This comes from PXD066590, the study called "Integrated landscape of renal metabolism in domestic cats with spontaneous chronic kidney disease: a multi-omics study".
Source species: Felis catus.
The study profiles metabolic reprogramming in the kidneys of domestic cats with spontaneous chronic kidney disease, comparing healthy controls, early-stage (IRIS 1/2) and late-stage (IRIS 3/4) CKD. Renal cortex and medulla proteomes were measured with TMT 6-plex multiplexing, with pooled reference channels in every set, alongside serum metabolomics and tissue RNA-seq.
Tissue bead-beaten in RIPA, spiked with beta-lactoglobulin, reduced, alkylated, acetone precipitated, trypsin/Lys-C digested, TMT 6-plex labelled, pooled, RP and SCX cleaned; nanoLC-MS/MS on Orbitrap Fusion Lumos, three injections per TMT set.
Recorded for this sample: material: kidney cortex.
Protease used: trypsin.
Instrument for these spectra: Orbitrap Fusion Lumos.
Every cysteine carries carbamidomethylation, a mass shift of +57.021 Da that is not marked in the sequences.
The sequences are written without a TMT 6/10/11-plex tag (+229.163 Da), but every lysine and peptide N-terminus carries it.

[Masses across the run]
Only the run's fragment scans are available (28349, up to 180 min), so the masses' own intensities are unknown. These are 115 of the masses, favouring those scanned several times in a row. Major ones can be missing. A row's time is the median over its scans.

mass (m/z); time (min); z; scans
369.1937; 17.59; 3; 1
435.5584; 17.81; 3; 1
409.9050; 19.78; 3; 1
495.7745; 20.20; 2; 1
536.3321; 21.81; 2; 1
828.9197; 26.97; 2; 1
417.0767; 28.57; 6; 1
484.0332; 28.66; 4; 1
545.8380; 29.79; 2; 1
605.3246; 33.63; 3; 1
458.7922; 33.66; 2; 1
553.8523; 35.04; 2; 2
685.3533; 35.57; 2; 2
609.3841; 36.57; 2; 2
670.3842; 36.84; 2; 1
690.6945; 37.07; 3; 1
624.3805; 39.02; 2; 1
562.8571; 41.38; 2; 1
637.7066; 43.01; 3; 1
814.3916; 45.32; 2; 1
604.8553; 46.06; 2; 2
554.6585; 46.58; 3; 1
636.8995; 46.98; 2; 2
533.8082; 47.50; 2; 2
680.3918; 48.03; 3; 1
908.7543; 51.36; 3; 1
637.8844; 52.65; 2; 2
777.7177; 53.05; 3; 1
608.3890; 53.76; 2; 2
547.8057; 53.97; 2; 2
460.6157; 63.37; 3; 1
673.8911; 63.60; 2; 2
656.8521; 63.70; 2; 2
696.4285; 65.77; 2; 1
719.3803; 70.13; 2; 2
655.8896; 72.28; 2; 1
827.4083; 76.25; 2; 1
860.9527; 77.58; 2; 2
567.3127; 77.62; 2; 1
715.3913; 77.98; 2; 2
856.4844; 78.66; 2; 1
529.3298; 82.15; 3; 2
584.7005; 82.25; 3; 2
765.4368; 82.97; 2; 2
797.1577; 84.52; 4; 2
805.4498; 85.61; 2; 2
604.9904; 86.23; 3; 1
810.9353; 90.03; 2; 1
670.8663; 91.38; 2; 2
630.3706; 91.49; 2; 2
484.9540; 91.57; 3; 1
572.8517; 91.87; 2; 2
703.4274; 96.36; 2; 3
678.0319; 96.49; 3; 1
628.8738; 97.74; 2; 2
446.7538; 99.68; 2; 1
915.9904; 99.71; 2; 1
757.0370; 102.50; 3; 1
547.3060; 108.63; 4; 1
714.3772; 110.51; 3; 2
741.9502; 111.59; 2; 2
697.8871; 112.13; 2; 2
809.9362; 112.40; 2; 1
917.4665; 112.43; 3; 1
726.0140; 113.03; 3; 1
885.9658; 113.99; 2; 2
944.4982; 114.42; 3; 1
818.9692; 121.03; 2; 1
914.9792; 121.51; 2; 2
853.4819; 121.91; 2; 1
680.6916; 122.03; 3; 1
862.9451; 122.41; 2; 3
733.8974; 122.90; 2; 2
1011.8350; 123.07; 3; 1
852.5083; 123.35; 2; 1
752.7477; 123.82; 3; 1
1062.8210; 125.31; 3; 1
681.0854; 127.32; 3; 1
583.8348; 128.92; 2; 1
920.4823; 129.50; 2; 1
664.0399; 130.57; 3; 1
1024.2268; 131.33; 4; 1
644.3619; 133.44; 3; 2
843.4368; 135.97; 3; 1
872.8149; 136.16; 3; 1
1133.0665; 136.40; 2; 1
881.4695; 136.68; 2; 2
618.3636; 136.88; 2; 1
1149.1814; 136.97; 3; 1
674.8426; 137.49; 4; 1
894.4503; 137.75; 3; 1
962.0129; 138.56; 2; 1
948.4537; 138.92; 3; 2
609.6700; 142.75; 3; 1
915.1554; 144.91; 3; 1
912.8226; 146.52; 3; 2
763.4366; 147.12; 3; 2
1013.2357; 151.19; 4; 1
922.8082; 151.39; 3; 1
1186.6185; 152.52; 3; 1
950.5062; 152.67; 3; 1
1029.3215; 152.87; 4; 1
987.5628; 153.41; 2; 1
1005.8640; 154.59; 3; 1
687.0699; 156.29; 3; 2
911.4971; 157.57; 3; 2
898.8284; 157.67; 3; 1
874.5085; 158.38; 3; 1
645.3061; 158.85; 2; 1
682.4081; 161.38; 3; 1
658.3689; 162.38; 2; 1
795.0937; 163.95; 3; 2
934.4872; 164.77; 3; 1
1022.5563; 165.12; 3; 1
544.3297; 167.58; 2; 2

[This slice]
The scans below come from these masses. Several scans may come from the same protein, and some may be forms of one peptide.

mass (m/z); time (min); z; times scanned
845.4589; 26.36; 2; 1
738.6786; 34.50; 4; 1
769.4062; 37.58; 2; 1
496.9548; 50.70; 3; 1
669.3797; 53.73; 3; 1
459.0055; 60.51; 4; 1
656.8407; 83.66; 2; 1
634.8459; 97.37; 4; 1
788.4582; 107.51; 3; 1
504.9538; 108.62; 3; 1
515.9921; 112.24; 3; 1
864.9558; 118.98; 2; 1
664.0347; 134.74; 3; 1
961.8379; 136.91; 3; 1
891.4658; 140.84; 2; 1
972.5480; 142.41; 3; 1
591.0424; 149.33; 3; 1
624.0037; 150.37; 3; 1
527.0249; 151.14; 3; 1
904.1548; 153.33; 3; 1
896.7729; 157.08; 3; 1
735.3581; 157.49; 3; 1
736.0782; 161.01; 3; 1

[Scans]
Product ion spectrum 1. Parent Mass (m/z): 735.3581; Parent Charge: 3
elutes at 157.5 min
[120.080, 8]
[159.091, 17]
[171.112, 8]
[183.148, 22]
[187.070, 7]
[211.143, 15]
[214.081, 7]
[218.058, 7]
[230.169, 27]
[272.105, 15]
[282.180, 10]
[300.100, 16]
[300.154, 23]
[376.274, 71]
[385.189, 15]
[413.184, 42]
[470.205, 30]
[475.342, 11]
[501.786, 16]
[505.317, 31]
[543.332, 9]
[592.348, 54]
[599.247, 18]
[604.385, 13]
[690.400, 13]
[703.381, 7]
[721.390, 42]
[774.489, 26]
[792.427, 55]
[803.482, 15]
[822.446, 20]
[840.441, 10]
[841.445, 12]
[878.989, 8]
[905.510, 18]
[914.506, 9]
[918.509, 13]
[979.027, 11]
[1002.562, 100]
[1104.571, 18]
Plausible peptides: {"VASSSLGM(ox)GPQHAMQ(deam)TAER": "30%", "VASSSLGM(ox)GPQ(deam)HAMQTAER": "25%"}
From: DNA topoisomerase (TOP3B, A0ABI8A8X3), if the peptide is right
Explained peaks (first sequence):
cleaved tag: 230.169

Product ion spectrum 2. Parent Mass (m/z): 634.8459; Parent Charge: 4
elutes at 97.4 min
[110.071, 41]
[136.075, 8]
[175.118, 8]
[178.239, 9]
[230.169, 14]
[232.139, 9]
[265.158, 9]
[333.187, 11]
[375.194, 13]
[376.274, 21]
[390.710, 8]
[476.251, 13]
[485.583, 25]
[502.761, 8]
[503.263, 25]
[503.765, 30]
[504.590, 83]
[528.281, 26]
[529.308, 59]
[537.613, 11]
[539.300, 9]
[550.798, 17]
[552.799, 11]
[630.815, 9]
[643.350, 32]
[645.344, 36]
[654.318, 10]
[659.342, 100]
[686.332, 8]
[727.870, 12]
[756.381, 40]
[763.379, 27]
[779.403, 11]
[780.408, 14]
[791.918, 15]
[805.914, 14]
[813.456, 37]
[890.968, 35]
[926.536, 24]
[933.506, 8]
Plausible peptides: {"QFEEPRPGFHGVLGINPVTGR": "99%"}
From: Anoctamin (ANO10, A0ABI7WDH8)
Explained peaks:
imm(H): 110.071
y1: 175.118
cleaved tag: 230.169
y2: 232.139
y5 2+: 265.158
y3: 333.187
b10 3+: 485.583
b11 3+: 504.590
y5: 529.308
b12 3+: 537.613
y6: 643.350
b9 2+: 659.342
b10 2+: 727.870
b11 2+: 756.381
b4: 763.379
b12 2+: 805.914
y8: 813.456
b14 2+: 890.968
y9: 926.536

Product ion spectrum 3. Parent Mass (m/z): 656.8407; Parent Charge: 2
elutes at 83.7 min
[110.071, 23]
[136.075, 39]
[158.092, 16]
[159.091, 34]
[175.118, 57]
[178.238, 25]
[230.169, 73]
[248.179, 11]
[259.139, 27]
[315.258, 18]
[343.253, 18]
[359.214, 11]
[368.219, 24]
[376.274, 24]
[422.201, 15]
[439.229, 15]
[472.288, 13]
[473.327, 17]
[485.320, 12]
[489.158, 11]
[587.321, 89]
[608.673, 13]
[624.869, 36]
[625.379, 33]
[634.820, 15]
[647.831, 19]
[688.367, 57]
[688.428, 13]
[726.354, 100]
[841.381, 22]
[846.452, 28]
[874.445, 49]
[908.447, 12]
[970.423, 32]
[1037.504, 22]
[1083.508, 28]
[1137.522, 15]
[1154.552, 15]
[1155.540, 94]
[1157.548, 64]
Plausible peptides: {"LEDTWYTR": "99%"}
From: Anoctamin (ANO10, A0ABI7WDH8)
Explained peaks:
imm(Y): 136.075
y1-NH3: 158.092
imm(W): 159.091
y1: 175.118
cleaved tag: 230.169
y2-NH3: 259.139
a1: 315.258
b1: 343.253
y3-NH3: 422.201
y3: 439.229
b3: 587.321
precursor-H2O 2+: 647.831
b4: 688.367
y5: 726.354
y6: 841.381
a5: 846.452
b5: 874.445
y7: 970.423
b6: 1037.504

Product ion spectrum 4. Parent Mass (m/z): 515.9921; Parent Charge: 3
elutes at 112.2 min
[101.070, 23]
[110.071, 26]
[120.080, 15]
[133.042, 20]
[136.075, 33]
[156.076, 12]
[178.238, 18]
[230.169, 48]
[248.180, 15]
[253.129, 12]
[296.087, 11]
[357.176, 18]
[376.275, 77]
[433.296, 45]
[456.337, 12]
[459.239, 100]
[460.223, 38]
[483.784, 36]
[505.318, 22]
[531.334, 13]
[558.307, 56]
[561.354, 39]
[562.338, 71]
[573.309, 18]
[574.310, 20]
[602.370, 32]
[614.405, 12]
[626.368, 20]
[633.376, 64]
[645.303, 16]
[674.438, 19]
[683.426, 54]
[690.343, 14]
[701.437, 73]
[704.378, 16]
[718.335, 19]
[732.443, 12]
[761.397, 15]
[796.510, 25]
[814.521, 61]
Plausible peptides: {"LIASSLVAGEK": "99%"}
From: GTPase activating protein and VPS9 domains 1 (GAPVD1, A0ABI7ZY76)
Explained peaks:
cleaved tag: 230.169
VAGE internal: 357.176
y1: 376.275
b2: 456.337
y2: 505.318
y3: 562.338
b4: 614.405
y4: 633.376
b5-H2O: 683.426
b5: 701.437
y5: 732.443
b6-H2O: 796.510
b6: 814.521

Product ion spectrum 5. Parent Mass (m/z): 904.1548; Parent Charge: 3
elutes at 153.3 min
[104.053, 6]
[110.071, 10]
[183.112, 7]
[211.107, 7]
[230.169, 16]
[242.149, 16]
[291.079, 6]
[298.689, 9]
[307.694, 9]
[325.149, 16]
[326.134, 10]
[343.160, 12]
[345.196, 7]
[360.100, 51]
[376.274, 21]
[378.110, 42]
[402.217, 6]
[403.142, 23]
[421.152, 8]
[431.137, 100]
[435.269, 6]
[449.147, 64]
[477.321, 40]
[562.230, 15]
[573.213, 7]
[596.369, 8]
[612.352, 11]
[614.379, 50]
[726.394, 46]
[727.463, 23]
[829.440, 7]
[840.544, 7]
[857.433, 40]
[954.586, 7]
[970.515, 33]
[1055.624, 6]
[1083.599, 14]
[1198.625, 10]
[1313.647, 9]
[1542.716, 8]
Plausible peptides: {"DGPLNMILDDGGDLTNLIHTK": "99%"}
From: S-adenosyl-L-homocysteine hydrolase NAD binding domain-containing protein (AHCY, A0ABI7Z0G6)
Explained peaks:
imm(M): 104.053
imm(H): 110.071
cleaved tag: 230.169
y3-H2O 2+: 298.689
y3 2+: 307.694
GGDL internal: 343.160
b1: 345.196
y1: 376.274
b2: 402.217
y2: 477.321
y3-H2O: 596.369
b4: 612.352
y3: 614.379
b5: 726.394
y4: 727.463
a6: 829.440
y5: 840.544
b6: 857.433
y6: 954.586
b7: 970.515
y7: 1055.624
b8: 1083.599
b9: 1198.625
b10: 1313.647
b13: 1542.716

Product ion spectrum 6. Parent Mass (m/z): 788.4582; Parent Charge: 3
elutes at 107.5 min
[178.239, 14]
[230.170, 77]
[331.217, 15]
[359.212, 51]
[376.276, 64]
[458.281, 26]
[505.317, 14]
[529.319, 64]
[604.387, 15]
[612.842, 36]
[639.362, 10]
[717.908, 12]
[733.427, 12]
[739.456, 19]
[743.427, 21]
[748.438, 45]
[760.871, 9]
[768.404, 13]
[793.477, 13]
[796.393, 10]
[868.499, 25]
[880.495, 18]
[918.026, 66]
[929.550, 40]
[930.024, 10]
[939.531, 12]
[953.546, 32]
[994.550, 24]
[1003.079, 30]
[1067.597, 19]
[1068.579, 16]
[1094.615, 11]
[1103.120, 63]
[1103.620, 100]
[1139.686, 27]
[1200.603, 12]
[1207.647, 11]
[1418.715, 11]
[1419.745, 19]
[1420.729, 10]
Plausible peptides: {"EVAPLEAERPLPVEVEK": "99%"}
From: PWWP domain-containing protein (HDGF, A0ABI7X3L9)
Explained peaks:
cleaved tag: 230.170
a1: 331.217
b1: 359.212
y1: 376.276
b2: 458.281
y2: 505.317
b3: 529.319
y3: 604.387
b9 2+: 612.842
b11 2+: 717.908
y4: 733.427
b5: 739.456
y11 2+: 748.438
b6: 868.499
b14 2+: 880.495
y14 2+: 918.026
y6: 929.550
b15 2+: 930.024
b7: 939.531
y15 2+: 953.546
b16 2+: 994.550
y16 2+: 1003.079
b8: 1068.579
y8: 1139.686
b9-NH3: 1207.647

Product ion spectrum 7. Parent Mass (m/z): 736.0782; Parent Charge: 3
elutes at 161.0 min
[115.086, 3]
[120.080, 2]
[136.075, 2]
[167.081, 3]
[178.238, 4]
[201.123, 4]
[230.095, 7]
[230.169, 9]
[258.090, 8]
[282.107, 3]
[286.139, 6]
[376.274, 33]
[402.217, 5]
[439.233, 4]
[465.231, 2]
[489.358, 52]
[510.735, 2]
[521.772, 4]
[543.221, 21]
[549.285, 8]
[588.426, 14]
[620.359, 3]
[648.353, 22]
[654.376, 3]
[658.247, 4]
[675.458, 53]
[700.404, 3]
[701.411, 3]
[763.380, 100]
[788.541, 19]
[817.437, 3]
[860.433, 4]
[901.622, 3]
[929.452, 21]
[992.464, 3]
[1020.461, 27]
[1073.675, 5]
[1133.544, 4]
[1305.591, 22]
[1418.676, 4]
Plausible peptides: {"GDFVDPCLGDLISVLK": "99%"}
From: fatty acid amide hydrolase (FAAH, A0ABI8A8D0)
Explained peaks:
imm(F): 120.080
IS internal: 201.123
PC-CO internal: 230.095
cleaved tag: 230.169
PC internal: 258.090
LGD internal: 286.139
y1: 376.274
b2: 402.217
y2: 489.358
PCLGD internal: 543.221
b3: 549.285
y3: 588.426
a4: 620.359
b4: 648.353
y4: 675.458
b5: 763.380
y5: 788.541
b6: 860.433
y6: 901.622
a7: 992.464
b7: 1020.461
y8: 1073.675
b8: 1133.544
b10: 1305.591
b11: 1418.676

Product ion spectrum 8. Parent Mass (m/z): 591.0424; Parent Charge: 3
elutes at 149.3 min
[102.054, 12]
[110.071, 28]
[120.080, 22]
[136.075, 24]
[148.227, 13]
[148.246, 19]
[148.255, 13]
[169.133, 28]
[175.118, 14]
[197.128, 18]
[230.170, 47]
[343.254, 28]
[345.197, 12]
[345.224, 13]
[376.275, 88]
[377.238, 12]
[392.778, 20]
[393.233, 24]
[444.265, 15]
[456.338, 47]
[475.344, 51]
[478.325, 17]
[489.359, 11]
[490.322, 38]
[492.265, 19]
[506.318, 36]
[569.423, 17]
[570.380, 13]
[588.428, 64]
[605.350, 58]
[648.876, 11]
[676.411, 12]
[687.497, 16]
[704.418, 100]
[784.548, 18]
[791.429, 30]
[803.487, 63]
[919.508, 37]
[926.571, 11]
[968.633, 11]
Plausible peptides: {"DFLVVPSPVLVK": "99%"}
From: 1-phosphatidylinositol 4-kinase (PI4KA, A0ABI8ADM1)
Explained peaks:
imm(F): 120.080
VP-CO internal: 169.133
VP internal: 197.128
cleaved tag: 230.170
b1: 345.197
y1: 376.275
y5 2+: 392.778
y2: 475.344
b2: 492.265
y3: 588.428
b3: 605.350
y4: 687.497
b4: 704.418
y5: 784.548
b5: 803.487
y7: 968.633

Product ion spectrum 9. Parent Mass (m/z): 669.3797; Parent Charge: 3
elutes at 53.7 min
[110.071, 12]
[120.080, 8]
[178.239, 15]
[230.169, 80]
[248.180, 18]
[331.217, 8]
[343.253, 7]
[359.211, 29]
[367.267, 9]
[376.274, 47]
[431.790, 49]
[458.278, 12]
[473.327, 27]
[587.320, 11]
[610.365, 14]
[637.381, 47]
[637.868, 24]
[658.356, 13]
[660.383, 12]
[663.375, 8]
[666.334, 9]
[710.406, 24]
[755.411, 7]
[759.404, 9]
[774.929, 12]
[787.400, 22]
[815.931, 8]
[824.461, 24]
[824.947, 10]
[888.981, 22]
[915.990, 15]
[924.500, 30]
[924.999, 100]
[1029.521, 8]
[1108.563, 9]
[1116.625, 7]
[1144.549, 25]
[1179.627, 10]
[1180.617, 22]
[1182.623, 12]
Plausible peptides: {"EVEAELEDEKK": "99%"}
From: Myosin-9 (MYH9, A0ABI7YXZ1)
Explained peaks:
cleaved tag: 230.169
a1: 331.217
b1: 359.211
y2 2+: 367.267
y1: 376.274
y3 2+: 431.790
b2: 458.278
b3: 587.320
y6 2+: 610.365
b4: 658.356
precursor-H2O 3+: 663.375
y8 2+: 710.406
a5: 759.404
y9 2+: 774.929
b5: 787.400
b10 2+: 815.931
y10 2+: 824.461
b7: 1029.521
b8: 1144.549

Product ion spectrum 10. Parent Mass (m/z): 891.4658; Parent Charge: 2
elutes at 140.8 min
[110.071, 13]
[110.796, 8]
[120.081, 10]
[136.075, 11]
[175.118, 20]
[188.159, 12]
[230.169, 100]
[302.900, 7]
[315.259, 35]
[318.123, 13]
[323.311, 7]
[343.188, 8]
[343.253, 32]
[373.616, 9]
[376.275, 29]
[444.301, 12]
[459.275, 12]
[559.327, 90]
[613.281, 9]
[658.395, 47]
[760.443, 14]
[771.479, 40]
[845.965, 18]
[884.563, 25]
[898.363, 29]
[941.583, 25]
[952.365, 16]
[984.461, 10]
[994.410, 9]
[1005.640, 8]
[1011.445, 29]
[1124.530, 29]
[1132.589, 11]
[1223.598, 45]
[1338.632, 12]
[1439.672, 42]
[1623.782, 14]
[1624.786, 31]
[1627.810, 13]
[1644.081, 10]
Plausible peptides: {"ITDVIIGFQACCR": "99%"}
From: Myosin-9 (MYH9, A0ABI7YXZ1)
Explained peaks:
imm(F): 120.081
y1: 175.118
cleaved tag: 230.169
a1: 315.259
y2-NH3: 318.123
b1: 343.253
b2: 444.301
b3: 559.327
b4: 658.395
b5: 771.479
b6: 884.563
y7: 898.363
b7: 941.583
y8: 1011.445
y9: 1124.530
y10: 1223.598
y11: 1338.632
y12: 1439.672

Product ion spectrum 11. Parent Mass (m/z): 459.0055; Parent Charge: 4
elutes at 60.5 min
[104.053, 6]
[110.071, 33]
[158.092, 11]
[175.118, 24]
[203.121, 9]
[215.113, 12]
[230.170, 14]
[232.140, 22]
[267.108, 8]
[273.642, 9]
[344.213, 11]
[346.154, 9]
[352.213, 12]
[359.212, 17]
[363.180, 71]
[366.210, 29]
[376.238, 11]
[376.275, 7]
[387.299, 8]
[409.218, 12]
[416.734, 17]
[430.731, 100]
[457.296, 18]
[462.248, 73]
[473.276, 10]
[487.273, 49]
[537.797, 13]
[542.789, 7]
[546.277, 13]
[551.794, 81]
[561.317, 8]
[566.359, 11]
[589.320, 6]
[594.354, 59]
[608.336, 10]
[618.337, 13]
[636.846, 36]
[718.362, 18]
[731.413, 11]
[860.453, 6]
Plausible peptides: {"NLHHELELGVVMGR": "99%"}
From: Oxaloacetate tautomerase FAHD1, mitochondrial (FAHD1, A0ABI7WB50)
Explained peaks:
imm(M): 104.053
imm(H): 110.071
y1-NH3: 158.092
y1: 175.118
y2-NH3: 215.113
cleaved tag: 230.170
y2: 232.140
HE internal: 267.108
b1: 344.213
y3-NH3: 346.154
y3: 363.180
b4 2+: 366.210
b5 2+: 430.731
b2: 457.296
y4: 462.248
b6 2+: 487.273
b7-H2O 2+: 542.789
b7 2+: 551.794
y5: 561.317
a3: 566.359
b3: 594.354
b8 2+: 608.336
y6: 618.337
b9 2+: 636.846
b4: 731.413
b5: 860.453

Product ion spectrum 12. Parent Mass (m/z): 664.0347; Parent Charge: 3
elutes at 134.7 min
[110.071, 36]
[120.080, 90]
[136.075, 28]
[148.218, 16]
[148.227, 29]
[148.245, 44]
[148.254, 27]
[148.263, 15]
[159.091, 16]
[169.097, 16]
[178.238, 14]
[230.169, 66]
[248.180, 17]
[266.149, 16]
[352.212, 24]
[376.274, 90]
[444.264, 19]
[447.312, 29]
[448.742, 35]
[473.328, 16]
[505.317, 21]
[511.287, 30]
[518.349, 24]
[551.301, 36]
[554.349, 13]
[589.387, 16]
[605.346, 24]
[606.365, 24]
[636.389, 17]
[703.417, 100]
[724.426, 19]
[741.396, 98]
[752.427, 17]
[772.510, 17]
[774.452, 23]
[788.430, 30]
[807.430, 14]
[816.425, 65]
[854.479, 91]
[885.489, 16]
Plausible peptides: {"VDPAELFSQAPTEK": "99%"}
From: DNA topoisomerase (TOP3B, A0ABI8A8X3)
Explained peaks:
imm(F): 120.080
PA internal: 169.097
cleaved tag: 230.169
y4 2+: 352.212
y1: 376.274
b2: 444.264
y2: 505.317
y3: 606.365
y4: 703.417
b5: 741.396
y5: 774.452
b6: 854.479
y6-NH3: 885.489

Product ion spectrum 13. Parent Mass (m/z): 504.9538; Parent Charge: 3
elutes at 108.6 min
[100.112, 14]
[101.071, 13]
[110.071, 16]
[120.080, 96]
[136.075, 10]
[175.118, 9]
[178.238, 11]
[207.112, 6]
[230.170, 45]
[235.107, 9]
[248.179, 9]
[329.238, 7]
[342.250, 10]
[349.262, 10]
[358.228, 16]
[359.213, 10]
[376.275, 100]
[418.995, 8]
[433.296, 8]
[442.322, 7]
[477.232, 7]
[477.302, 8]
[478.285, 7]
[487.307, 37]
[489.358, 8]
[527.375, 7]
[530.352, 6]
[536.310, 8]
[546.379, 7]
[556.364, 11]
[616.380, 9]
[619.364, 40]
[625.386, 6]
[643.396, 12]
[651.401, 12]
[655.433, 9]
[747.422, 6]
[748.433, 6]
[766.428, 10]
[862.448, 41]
Plausible peptides: {"EFIQDFQK": "95%"}
From: GTPase activating protein and VPS9 domains 1 (GAPVD1, A0ABI7ZY76)
Explained peaks:
imm(Q): 101.071
imm(F): 120.080
cleaved tag: 230.170
b1: 359.213
y1: 376.275
a2: 478.285
y2-NH3: 487.307
b3: 619.364
y3: 651.401
b4: 747.422
y4: 766.428
b5: 862.448

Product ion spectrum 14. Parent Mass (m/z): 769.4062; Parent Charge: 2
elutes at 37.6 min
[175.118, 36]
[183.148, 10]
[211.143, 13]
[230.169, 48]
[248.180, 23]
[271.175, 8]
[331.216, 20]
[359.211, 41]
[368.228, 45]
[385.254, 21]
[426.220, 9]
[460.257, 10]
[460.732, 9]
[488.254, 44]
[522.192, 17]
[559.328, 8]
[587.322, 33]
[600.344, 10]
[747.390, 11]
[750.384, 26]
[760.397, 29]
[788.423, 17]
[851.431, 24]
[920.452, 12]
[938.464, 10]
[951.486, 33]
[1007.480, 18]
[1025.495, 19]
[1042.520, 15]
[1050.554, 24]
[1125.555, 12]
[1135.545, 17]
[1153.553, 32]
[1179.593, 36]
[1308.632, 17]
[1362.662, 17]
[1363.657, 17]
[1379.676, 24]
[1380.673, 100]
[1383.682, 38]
Plausible peptides: {"EEVYTSSQPLR": "99%"}
From: fatty acid amide hydrolase (FAAH, A0ABI8A8D0)
Explained peaks:
y1: 175.118
PL-CO internal: 183.148
PL internal: 211.143
cleaved tag: 230.169
y2-NH3: 271.175
a1: 331.216
b1: 359.211
y3-NH3: 368.228
y3: 385.254
a2: 460.257
b2: 488.254
a3: 559.328
b3: 587.322
y5: 600.344
b4: 750.384
precursor-H2O 2+: 760.397
y7: 788.423
b5: 851.431
b6-H2O: 920.452
b6: 938.464
y8: 951.486
b7-H2O: 1007.480
b7: 1025.495
y9: 1050.554
a8: 1125.555
b8-H2O: 1135.545
b8: 1153.553
y10: 1179.593

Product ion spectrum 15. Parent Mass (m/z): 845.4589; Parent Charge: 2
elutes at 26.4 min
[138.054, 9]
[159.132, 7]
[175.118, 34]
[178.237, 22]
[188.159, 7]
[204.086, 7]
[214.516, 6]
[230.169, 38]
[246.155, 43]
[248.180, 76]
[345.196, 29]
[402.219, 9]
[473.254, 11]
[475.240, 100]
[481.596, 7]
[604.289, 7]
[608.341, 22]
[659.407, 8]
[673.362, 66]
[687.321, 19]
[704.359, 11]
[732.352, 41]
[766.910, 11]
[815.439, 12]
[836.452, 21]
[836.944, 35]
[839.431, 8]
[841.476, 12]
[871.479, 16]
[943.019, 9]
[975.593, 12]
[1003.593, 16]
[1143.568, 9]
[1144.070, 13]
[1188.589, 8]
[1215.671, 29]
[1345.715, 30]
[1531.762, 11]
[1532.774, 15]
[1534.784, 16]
Plausible peptides: {"DGPFKPDHYR": "98%"}
From: S-adenosyl-L-homocysteine hydrolase NAD binding domain-containing protein (AHCY, A0ABI7Z0G6)
Explained peaks:
y1: 175.118
cleaved tag: 230.169
b1: 345.196
b2: 402.219
y3: 475.240
b7 2+: 608.341
GPFK internal: 659.407
y9 2+: 673.362
y5: 687.321
precursor-H2O 2+: 836.452
precursor-NH3 2+: 836.944
b5: 1003.593
b7: 1215.671
y9: 1345.715

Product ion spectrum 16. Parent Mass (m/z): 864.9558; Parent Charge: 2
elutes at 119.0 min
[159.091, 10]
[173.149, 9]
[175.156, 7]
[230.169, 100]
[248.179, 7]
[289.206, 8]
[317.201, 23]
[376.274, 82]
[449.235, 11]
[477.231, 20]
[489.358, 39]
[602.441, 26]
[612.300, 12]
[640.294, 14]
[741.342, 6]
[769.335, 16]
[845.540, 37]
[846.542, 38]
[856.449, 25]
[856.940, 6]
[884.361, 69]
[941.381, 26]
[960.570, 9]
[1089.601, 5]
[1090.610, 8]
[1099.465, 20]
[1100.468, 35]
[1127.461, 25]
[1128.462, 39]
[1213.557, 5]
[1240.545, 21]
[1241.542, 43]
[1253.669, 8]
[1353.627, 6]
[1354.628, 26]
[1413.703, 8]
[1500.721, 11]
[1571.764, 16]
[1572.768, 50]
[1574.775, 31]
Plausible peptides: {"SCYEDGWLIK": "99%"}
From: Glycine cleavage system H protein (GCSH, A0ABI7WT39)
Explained peaks:
imm(W): 159.091
cleaved tag: 230.169
a1: 289.206
b1: 317.201
y1: 376.274
a2: 449.235
b2: 477.231
y2: 489.358
y3: 602.441
a3: 612.300
b3: 640.294
a4: 741.342
b4: 769.335
y5: 845.540
y5 isotope: 846.542
b5: 884.361
b6: 941.381
y6: 960.570
y7: 1089.601
a7: 1099.465
b7: 1127.461
b8: 1240.545
b9: 1353.627

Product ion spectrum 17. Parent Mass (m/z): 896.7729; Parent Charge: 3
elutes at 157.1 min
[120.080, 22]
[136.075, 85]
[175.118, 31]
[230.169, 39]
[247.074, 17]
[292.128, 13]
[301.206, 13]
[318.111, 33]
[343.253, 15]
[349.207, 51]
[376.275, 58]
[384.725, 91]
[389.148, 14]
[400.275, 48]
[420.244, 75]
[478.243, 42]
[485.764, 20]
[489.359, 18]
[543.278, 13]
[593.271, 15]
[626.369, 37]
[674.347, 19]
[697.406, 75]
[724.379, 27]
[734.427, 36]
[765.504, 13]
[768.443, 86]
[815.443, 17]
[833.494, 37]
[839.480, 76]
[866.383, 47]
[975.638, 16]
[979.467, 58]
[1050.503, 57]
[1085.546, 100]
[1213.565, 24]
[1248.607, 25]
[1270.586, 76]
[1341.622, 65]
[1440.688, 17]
Plausible peptides: {"AVPEAAAMDYVAGYALCLDMTAR": "99%"}
From: Oxaloacetate tautomerase FAHD1, mitochondrial (FAHD1, A0ABI7WB50)
Explained peaks:
imm(Y): 136.075
y1: 175.118
cleaved tag: 230.169
MD internal: 247.074
AGY internal: 292.128
b1: 301.206
AMD internal: 318.111
CLD internal: 389.148
b2: 400.275
y4: 478.243
y5: 593.271
b4: 626.369
b5: 697.406
b6: 768.443
b7: 839.480
y7: 866.383
y8: 979.467
y9: 1050.503
b9: 1085.546
y10: 1213.565
b10: 1248.607
y11: 1270.586
y12: 1341.622
y13: 1440.688

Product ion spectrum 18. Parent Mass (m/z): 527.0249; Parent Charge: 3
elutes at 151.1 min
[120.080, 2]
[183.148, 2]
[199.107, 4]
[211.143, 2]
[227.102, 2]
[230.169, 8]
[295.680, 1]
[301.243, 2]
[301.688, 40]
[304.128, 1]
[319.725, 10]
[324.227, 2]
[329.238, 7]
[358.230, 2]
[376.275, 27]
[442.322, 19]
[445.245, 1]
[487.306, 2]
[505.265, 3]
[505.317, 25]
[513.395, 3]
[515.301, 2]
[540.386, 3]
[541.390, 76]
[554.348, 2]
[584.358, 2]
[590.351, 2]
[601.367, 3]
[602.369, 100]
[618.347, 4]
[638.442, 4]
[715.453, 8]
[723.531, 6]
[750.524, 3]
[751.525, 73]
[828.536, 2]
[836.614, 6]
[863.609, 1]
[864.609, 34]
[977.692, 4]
Plausible peptides: {"VLVPLLLPEK": "99%"}
From: Mannose-P-dolichol utilization defect 1 (MPDU1, A0ABI7YCC1)
Explained peaks:
PL-CO internal: 183.148
PE-CO internal: 199.107
PL internal: 211.143
PE internal: 227.102
cleaved tag: 230.169
a1: 301.243
y3 2+: 301.688
PLL internal: 324.227
b1: 329.238
y4 2+: 358.230
y1: 376.275
b2: 442.322
y2-H2O: 487.306
y2: 505.317
a3: 513.395
b3: 541.390
y3-H2O: 584.358
y3: 602.369
b4: 638.442
y4: 715.453
a5: 723.531
b5: 751.525
y5: 828.536
a6: 836.614
b6: 864.609
b7: 977.692

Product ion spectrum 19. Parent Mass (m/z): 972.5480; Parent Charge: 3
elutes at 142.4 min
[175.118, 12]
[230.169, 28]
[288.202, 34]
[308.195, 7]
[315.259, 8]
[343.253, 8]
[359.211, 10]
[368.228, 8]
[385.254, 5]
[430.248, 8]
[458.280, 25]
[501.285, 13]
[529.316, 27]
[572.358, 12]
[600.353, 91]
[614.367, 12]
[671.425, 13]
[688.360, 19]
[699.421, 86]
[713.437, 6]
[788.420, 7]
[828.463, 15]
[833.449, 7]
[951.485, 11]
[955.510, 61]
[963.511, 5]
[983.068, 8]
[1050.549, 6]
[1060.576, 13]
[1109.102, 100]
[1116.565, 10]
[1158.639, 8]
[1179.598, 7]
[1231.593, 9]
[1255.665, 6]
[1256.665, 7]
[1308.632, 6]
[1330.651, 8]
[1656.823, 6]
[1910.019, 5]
Relative to scan 14, this peptide measures about 1377.82 Da heavier. Shared peaks include that scan's y1, y3, y7, y8, y9 and y10.
Plausible peptides: {"LDAAVPPLPFKEEVYTSSQPLR": "99%"}
From: fatty acid amide hydrolase (FAAH, A0ABI8A8D0)
Explained peaks:
y1: 175.118
cleaved tag: 230.169
y2: 288.202
PPL internal: 308.195
a1: 315.259
b1: 343.253
y3-NH3: 368.228
y3: 385.254
b2: 458.280
b3: 529.316
a4: 572.358
b4: 600.353
a5: 671.425
b5: 699.421
y7: 788.420
y12 2+: 833.449
y8: 951.485
y14 2+: 955.510
b14 2+: 983.068
y9: 1050.549
y16 2+: 1060.576
y17 2+: 1109.102
b17 2+: 1158.639
y10: 1179.598
y11: 1308.632
y14: 1910.019
Likely also present: EAALVDVVNDGVEDLR [z=2] - b2 430.248, b3 501.285, b4 614.367, y6 688.360, b5 713.437, b6 828.463, b10 1255.665

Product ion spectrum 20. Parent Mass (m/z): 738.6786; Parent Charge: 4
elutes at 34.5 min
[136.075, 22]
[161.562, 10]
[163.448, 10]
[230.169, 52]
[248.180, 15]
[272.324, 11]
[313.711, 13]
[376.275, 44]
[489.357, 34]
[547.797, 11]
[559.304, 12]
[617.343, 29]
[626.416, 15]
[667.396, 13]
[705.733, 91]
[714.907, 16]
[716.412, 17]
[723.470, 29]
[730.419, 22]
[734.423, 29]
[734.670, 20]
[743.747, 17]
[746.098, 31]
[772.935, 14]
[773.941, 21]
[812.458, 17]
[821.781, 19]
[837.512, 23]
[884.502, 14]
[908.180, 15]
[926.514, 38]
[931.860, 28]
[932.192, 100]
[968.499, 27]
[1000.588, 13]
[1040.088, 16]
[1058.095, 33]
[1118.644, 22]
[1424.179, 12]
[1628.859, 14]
Plausible peptides: {"ATQSVPKEEVKDDNPHLK": "99%"}
From: GrpE protein homolog (GRPEL1, A0ABI7ZW97)
Explained peaks:
cleaved tag: 230.169
y3 2+: 313.711
y1: 376.275
y2: 489.357
b4: 617.343
y3: 626.416
b12 3+: 667.396
b13 3+: 705.733
b9 2+: 714.907
b5: 716.412
y4: 723.470
precursor-NH3 4+: 734.423
precursor-NH3 4+ isotope: 734.670
b14 3+: 743.747
y13 3+: 746.098
b16 3+: 821.781
y5: 837.512
y17 3+: 884.502
b12 2+: 1000.588
b13 2+: 1058.095
y13 2+: 1118.644

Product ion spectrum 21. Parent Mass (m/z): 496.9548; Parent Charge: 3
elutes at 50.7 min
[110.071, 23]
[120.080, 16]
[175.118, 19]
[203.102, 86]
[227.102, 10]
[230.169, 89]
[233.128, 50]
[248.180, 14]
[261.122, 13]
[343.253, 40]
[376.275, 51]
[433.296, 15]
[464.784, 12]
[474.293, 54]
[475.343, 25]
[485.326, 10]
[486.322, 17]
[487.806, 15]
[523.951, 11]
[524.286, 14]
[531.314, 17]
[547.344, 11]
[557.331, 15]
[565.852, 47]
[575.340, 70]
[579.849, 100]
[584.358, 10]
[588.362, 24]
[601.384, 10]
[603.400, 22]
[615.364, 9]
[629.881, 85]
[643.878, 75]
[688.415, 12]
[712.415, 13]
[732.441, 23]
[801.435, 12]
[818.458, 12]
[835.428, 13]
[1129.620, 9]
Plausible peptides: {"LMTPEKQPS": "99%"}
From: fatty acid amide hydrolase (FAAH, A0ABI8A8D0)
Explained peaks:
y2: 203.102
PE internal: 227.102
cleaved tag: 230.169
b1: 343.253
b2: 474.293
KQ internal: 486.322
a3: 547.344
b3-H2O: 557.331
b3: 575.340
b6 2+: 579.849
PEK internal: 584.358
EKQ internal: 615.364
b7 2+: 643.878
y4: 688.415
PEKQ internal: 712.415
b5: 801.435

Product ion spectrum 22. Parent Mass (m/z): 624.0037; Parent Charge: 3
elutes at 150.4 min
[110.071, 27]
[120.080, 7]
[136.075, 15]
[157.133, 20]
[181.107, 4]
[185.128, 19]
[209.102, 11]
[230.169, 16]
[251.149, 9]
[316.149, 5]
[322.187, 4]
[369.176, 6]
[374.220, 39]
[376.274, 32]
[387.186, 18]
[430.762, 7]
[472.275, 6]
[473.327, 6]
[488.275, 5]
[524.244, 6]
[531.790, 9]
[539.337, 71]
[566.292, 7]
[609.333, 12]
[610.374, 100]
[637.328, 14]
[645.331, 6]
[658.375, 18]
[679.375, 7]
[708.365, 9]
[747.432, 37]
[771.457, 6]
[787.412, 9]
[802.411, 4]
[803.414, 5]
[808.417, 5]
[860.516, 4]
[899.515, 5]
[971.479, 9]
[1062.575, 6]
Plausible peptides: {"LWELQYEIEVYR": "90%"}
From: fatty acid amide hydrolase (FAAH, A0ABI8A8D0)
Explained peaks:
imm(Y): 136.075
cleaved tag: 230.169
y4: 566.292
b3: 658.375
y5: 679.375
b4: 771.457
y6: 808.417
b5: 899.515
y7: 971.479
b6: 1062.575

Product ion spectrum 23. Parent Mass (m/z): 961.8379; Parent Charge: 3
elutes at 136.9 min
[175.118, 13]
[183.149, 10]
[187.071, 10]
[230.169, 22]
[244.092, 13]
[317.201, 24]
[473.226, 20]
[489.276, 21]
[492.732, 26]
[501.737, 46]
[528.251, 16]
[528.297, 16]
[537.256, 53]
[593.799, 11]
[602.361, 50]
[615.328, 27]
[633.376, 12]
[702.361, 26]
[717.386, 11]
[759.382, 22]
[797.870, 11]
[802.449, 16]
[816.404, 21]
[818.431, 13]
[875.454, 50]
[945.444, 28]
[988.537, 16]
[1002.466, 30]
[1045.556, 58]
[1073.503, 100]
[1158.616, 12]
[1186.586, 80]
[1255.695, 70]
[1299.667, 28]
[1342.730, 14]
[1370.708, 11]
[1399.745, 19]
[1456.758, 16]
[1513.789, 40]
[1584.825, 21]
Plausible peptides: {"SPGGSSGGEGALIAGGGSPLGLGTDIGGSIR": "99%"}
From: fatty acid amide hydrolase (FAAH, A0ABI8A8D0)
Explained peaks:
y1: 175.118
GE internal: 187.071
cleaved tag: 230.169
GGE internal: 244.092
b1: 317.201
y5: 489.276
b4: 528.297
y6: 602.361
b5: 615.328
b6: 702.361
y7: 717.386
b7: 759.382
b8: 816.404
y8: 818.431
y9: 875.454
b9: 945.444
y10: 988.537
b10: 1002.466
y11: 1045.556
b11: 1073.503
b12: 1186.586
y13: 1255.695
b13: 1299.667
y14: 1342.730
b14: 1370.708
y15: 1399.745
y16: 1456.758
y17: 1513.789
y18: 1584.825

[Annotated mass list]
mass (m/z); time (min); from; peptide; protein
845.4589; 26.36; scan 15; DGPFKPDHYR; AHCY
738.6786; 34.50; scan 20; ATQSVPKEEVKDDNPHLK; GRPEL1
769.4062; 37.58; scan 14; EEVYTSSQPLR; FAAH
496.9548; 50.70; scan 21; LMTPEKQPS; FAAH
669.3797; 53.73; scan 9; EVEAELEDEKK; MYH9
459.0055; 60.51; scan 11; NLHHELELGVVMGR; FAHD1
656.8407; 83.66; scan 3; LEDTWYTR; ANO10
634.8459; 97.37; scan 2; QFEEPRPGFHGVLGINPVTGR; ANO10
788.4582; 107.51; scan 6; EVAPLEAERPLPVEVEK; HDGF
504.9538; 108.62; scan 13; EFIQDFQK; GAPVD1
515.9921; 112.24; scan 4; LIASSLVAGEK; GAPVD1
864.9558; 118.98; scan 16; SCYEDGWLIK; GCSH
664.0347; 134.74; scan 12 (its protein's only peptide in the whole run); VDPAELFSQAPTEK; TOP3B (rests on one peptide)
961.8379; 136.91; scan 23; SPGGSSGGEGALIAGGGSPLGLGTDIGGSIR; FAAH
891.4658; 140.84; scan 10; ITDVIIGFQACCR; MYH9
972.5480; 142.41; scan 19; LDAAVPPLPFKEEVYTSSQPLR; FAAH
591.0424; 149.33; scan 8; DFLVVPSPVLVK; PI4KA
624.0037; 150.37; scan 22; LWELQYEIEVYR; FAAH
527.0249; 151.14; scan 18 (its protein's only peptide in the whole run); VLVPLLLPEK; MPDU1 (rests on one peptide)
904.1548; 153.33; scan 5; DGPLNMILDDGGDLTNLIHTK; AHCY
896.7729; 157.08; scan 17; AVPEAAAMDYVAGYALCLDMTAR; FAHD1
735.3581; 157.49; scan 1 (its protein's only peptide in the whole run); VASSSLGM(ox)GPQHAMQ(deam)TAER (only a guess); TOP3B, if the peptide is right (rests on one peptide)
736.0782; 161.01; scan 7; GDFVDPCLGDLISVLK; FAAH

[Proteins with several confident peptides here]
- Scans 2 and 3: 2 peptides of Anoctamin (ANO10, A0ABI7WDH8). These scans cover residues 182-189 and 280-300 of its 732 residues.
- Scans 4 and 13: 2 peptides of GTPase activating protein and VPS9 domains 1 (GAPVD1, A0ABI7ZY76). These scans cover residues 109-119 and 1228-1235 of its 1439 residues.
- Scans 5 and 15: 2 peptides of S-adenosyl-L-homocysteine hydrolase NAD binding domain-containing protein (AHCY, A0ABI7Z0G6). These scans cover residues 130-150 and 430-439 of its 440 residues.
- Scans 7, 14, 19, 21, 22 and 23: 6 peptides of fatty acid amide hydrolase (FAAH, A0ABI8A8D0). These scans cover residues 298-328, 390-411, 479-494, 529-540 and 656-664 of its 664 residues.
- Scans 9 and 10: 2 peptides of Myosin-9 (MYH9, A0ABI7YXZ1). These scans cover residues 800-812 and 1614-1624 of its 1981 residues.
- Scans 11 and 17: 2 peptides of Oxaloacetate tautomerase FAHD1, mitochondrial (FAHD1, A0ABI7WB50). These scans cover residues 64-77 and 81-103 of its 221 residues.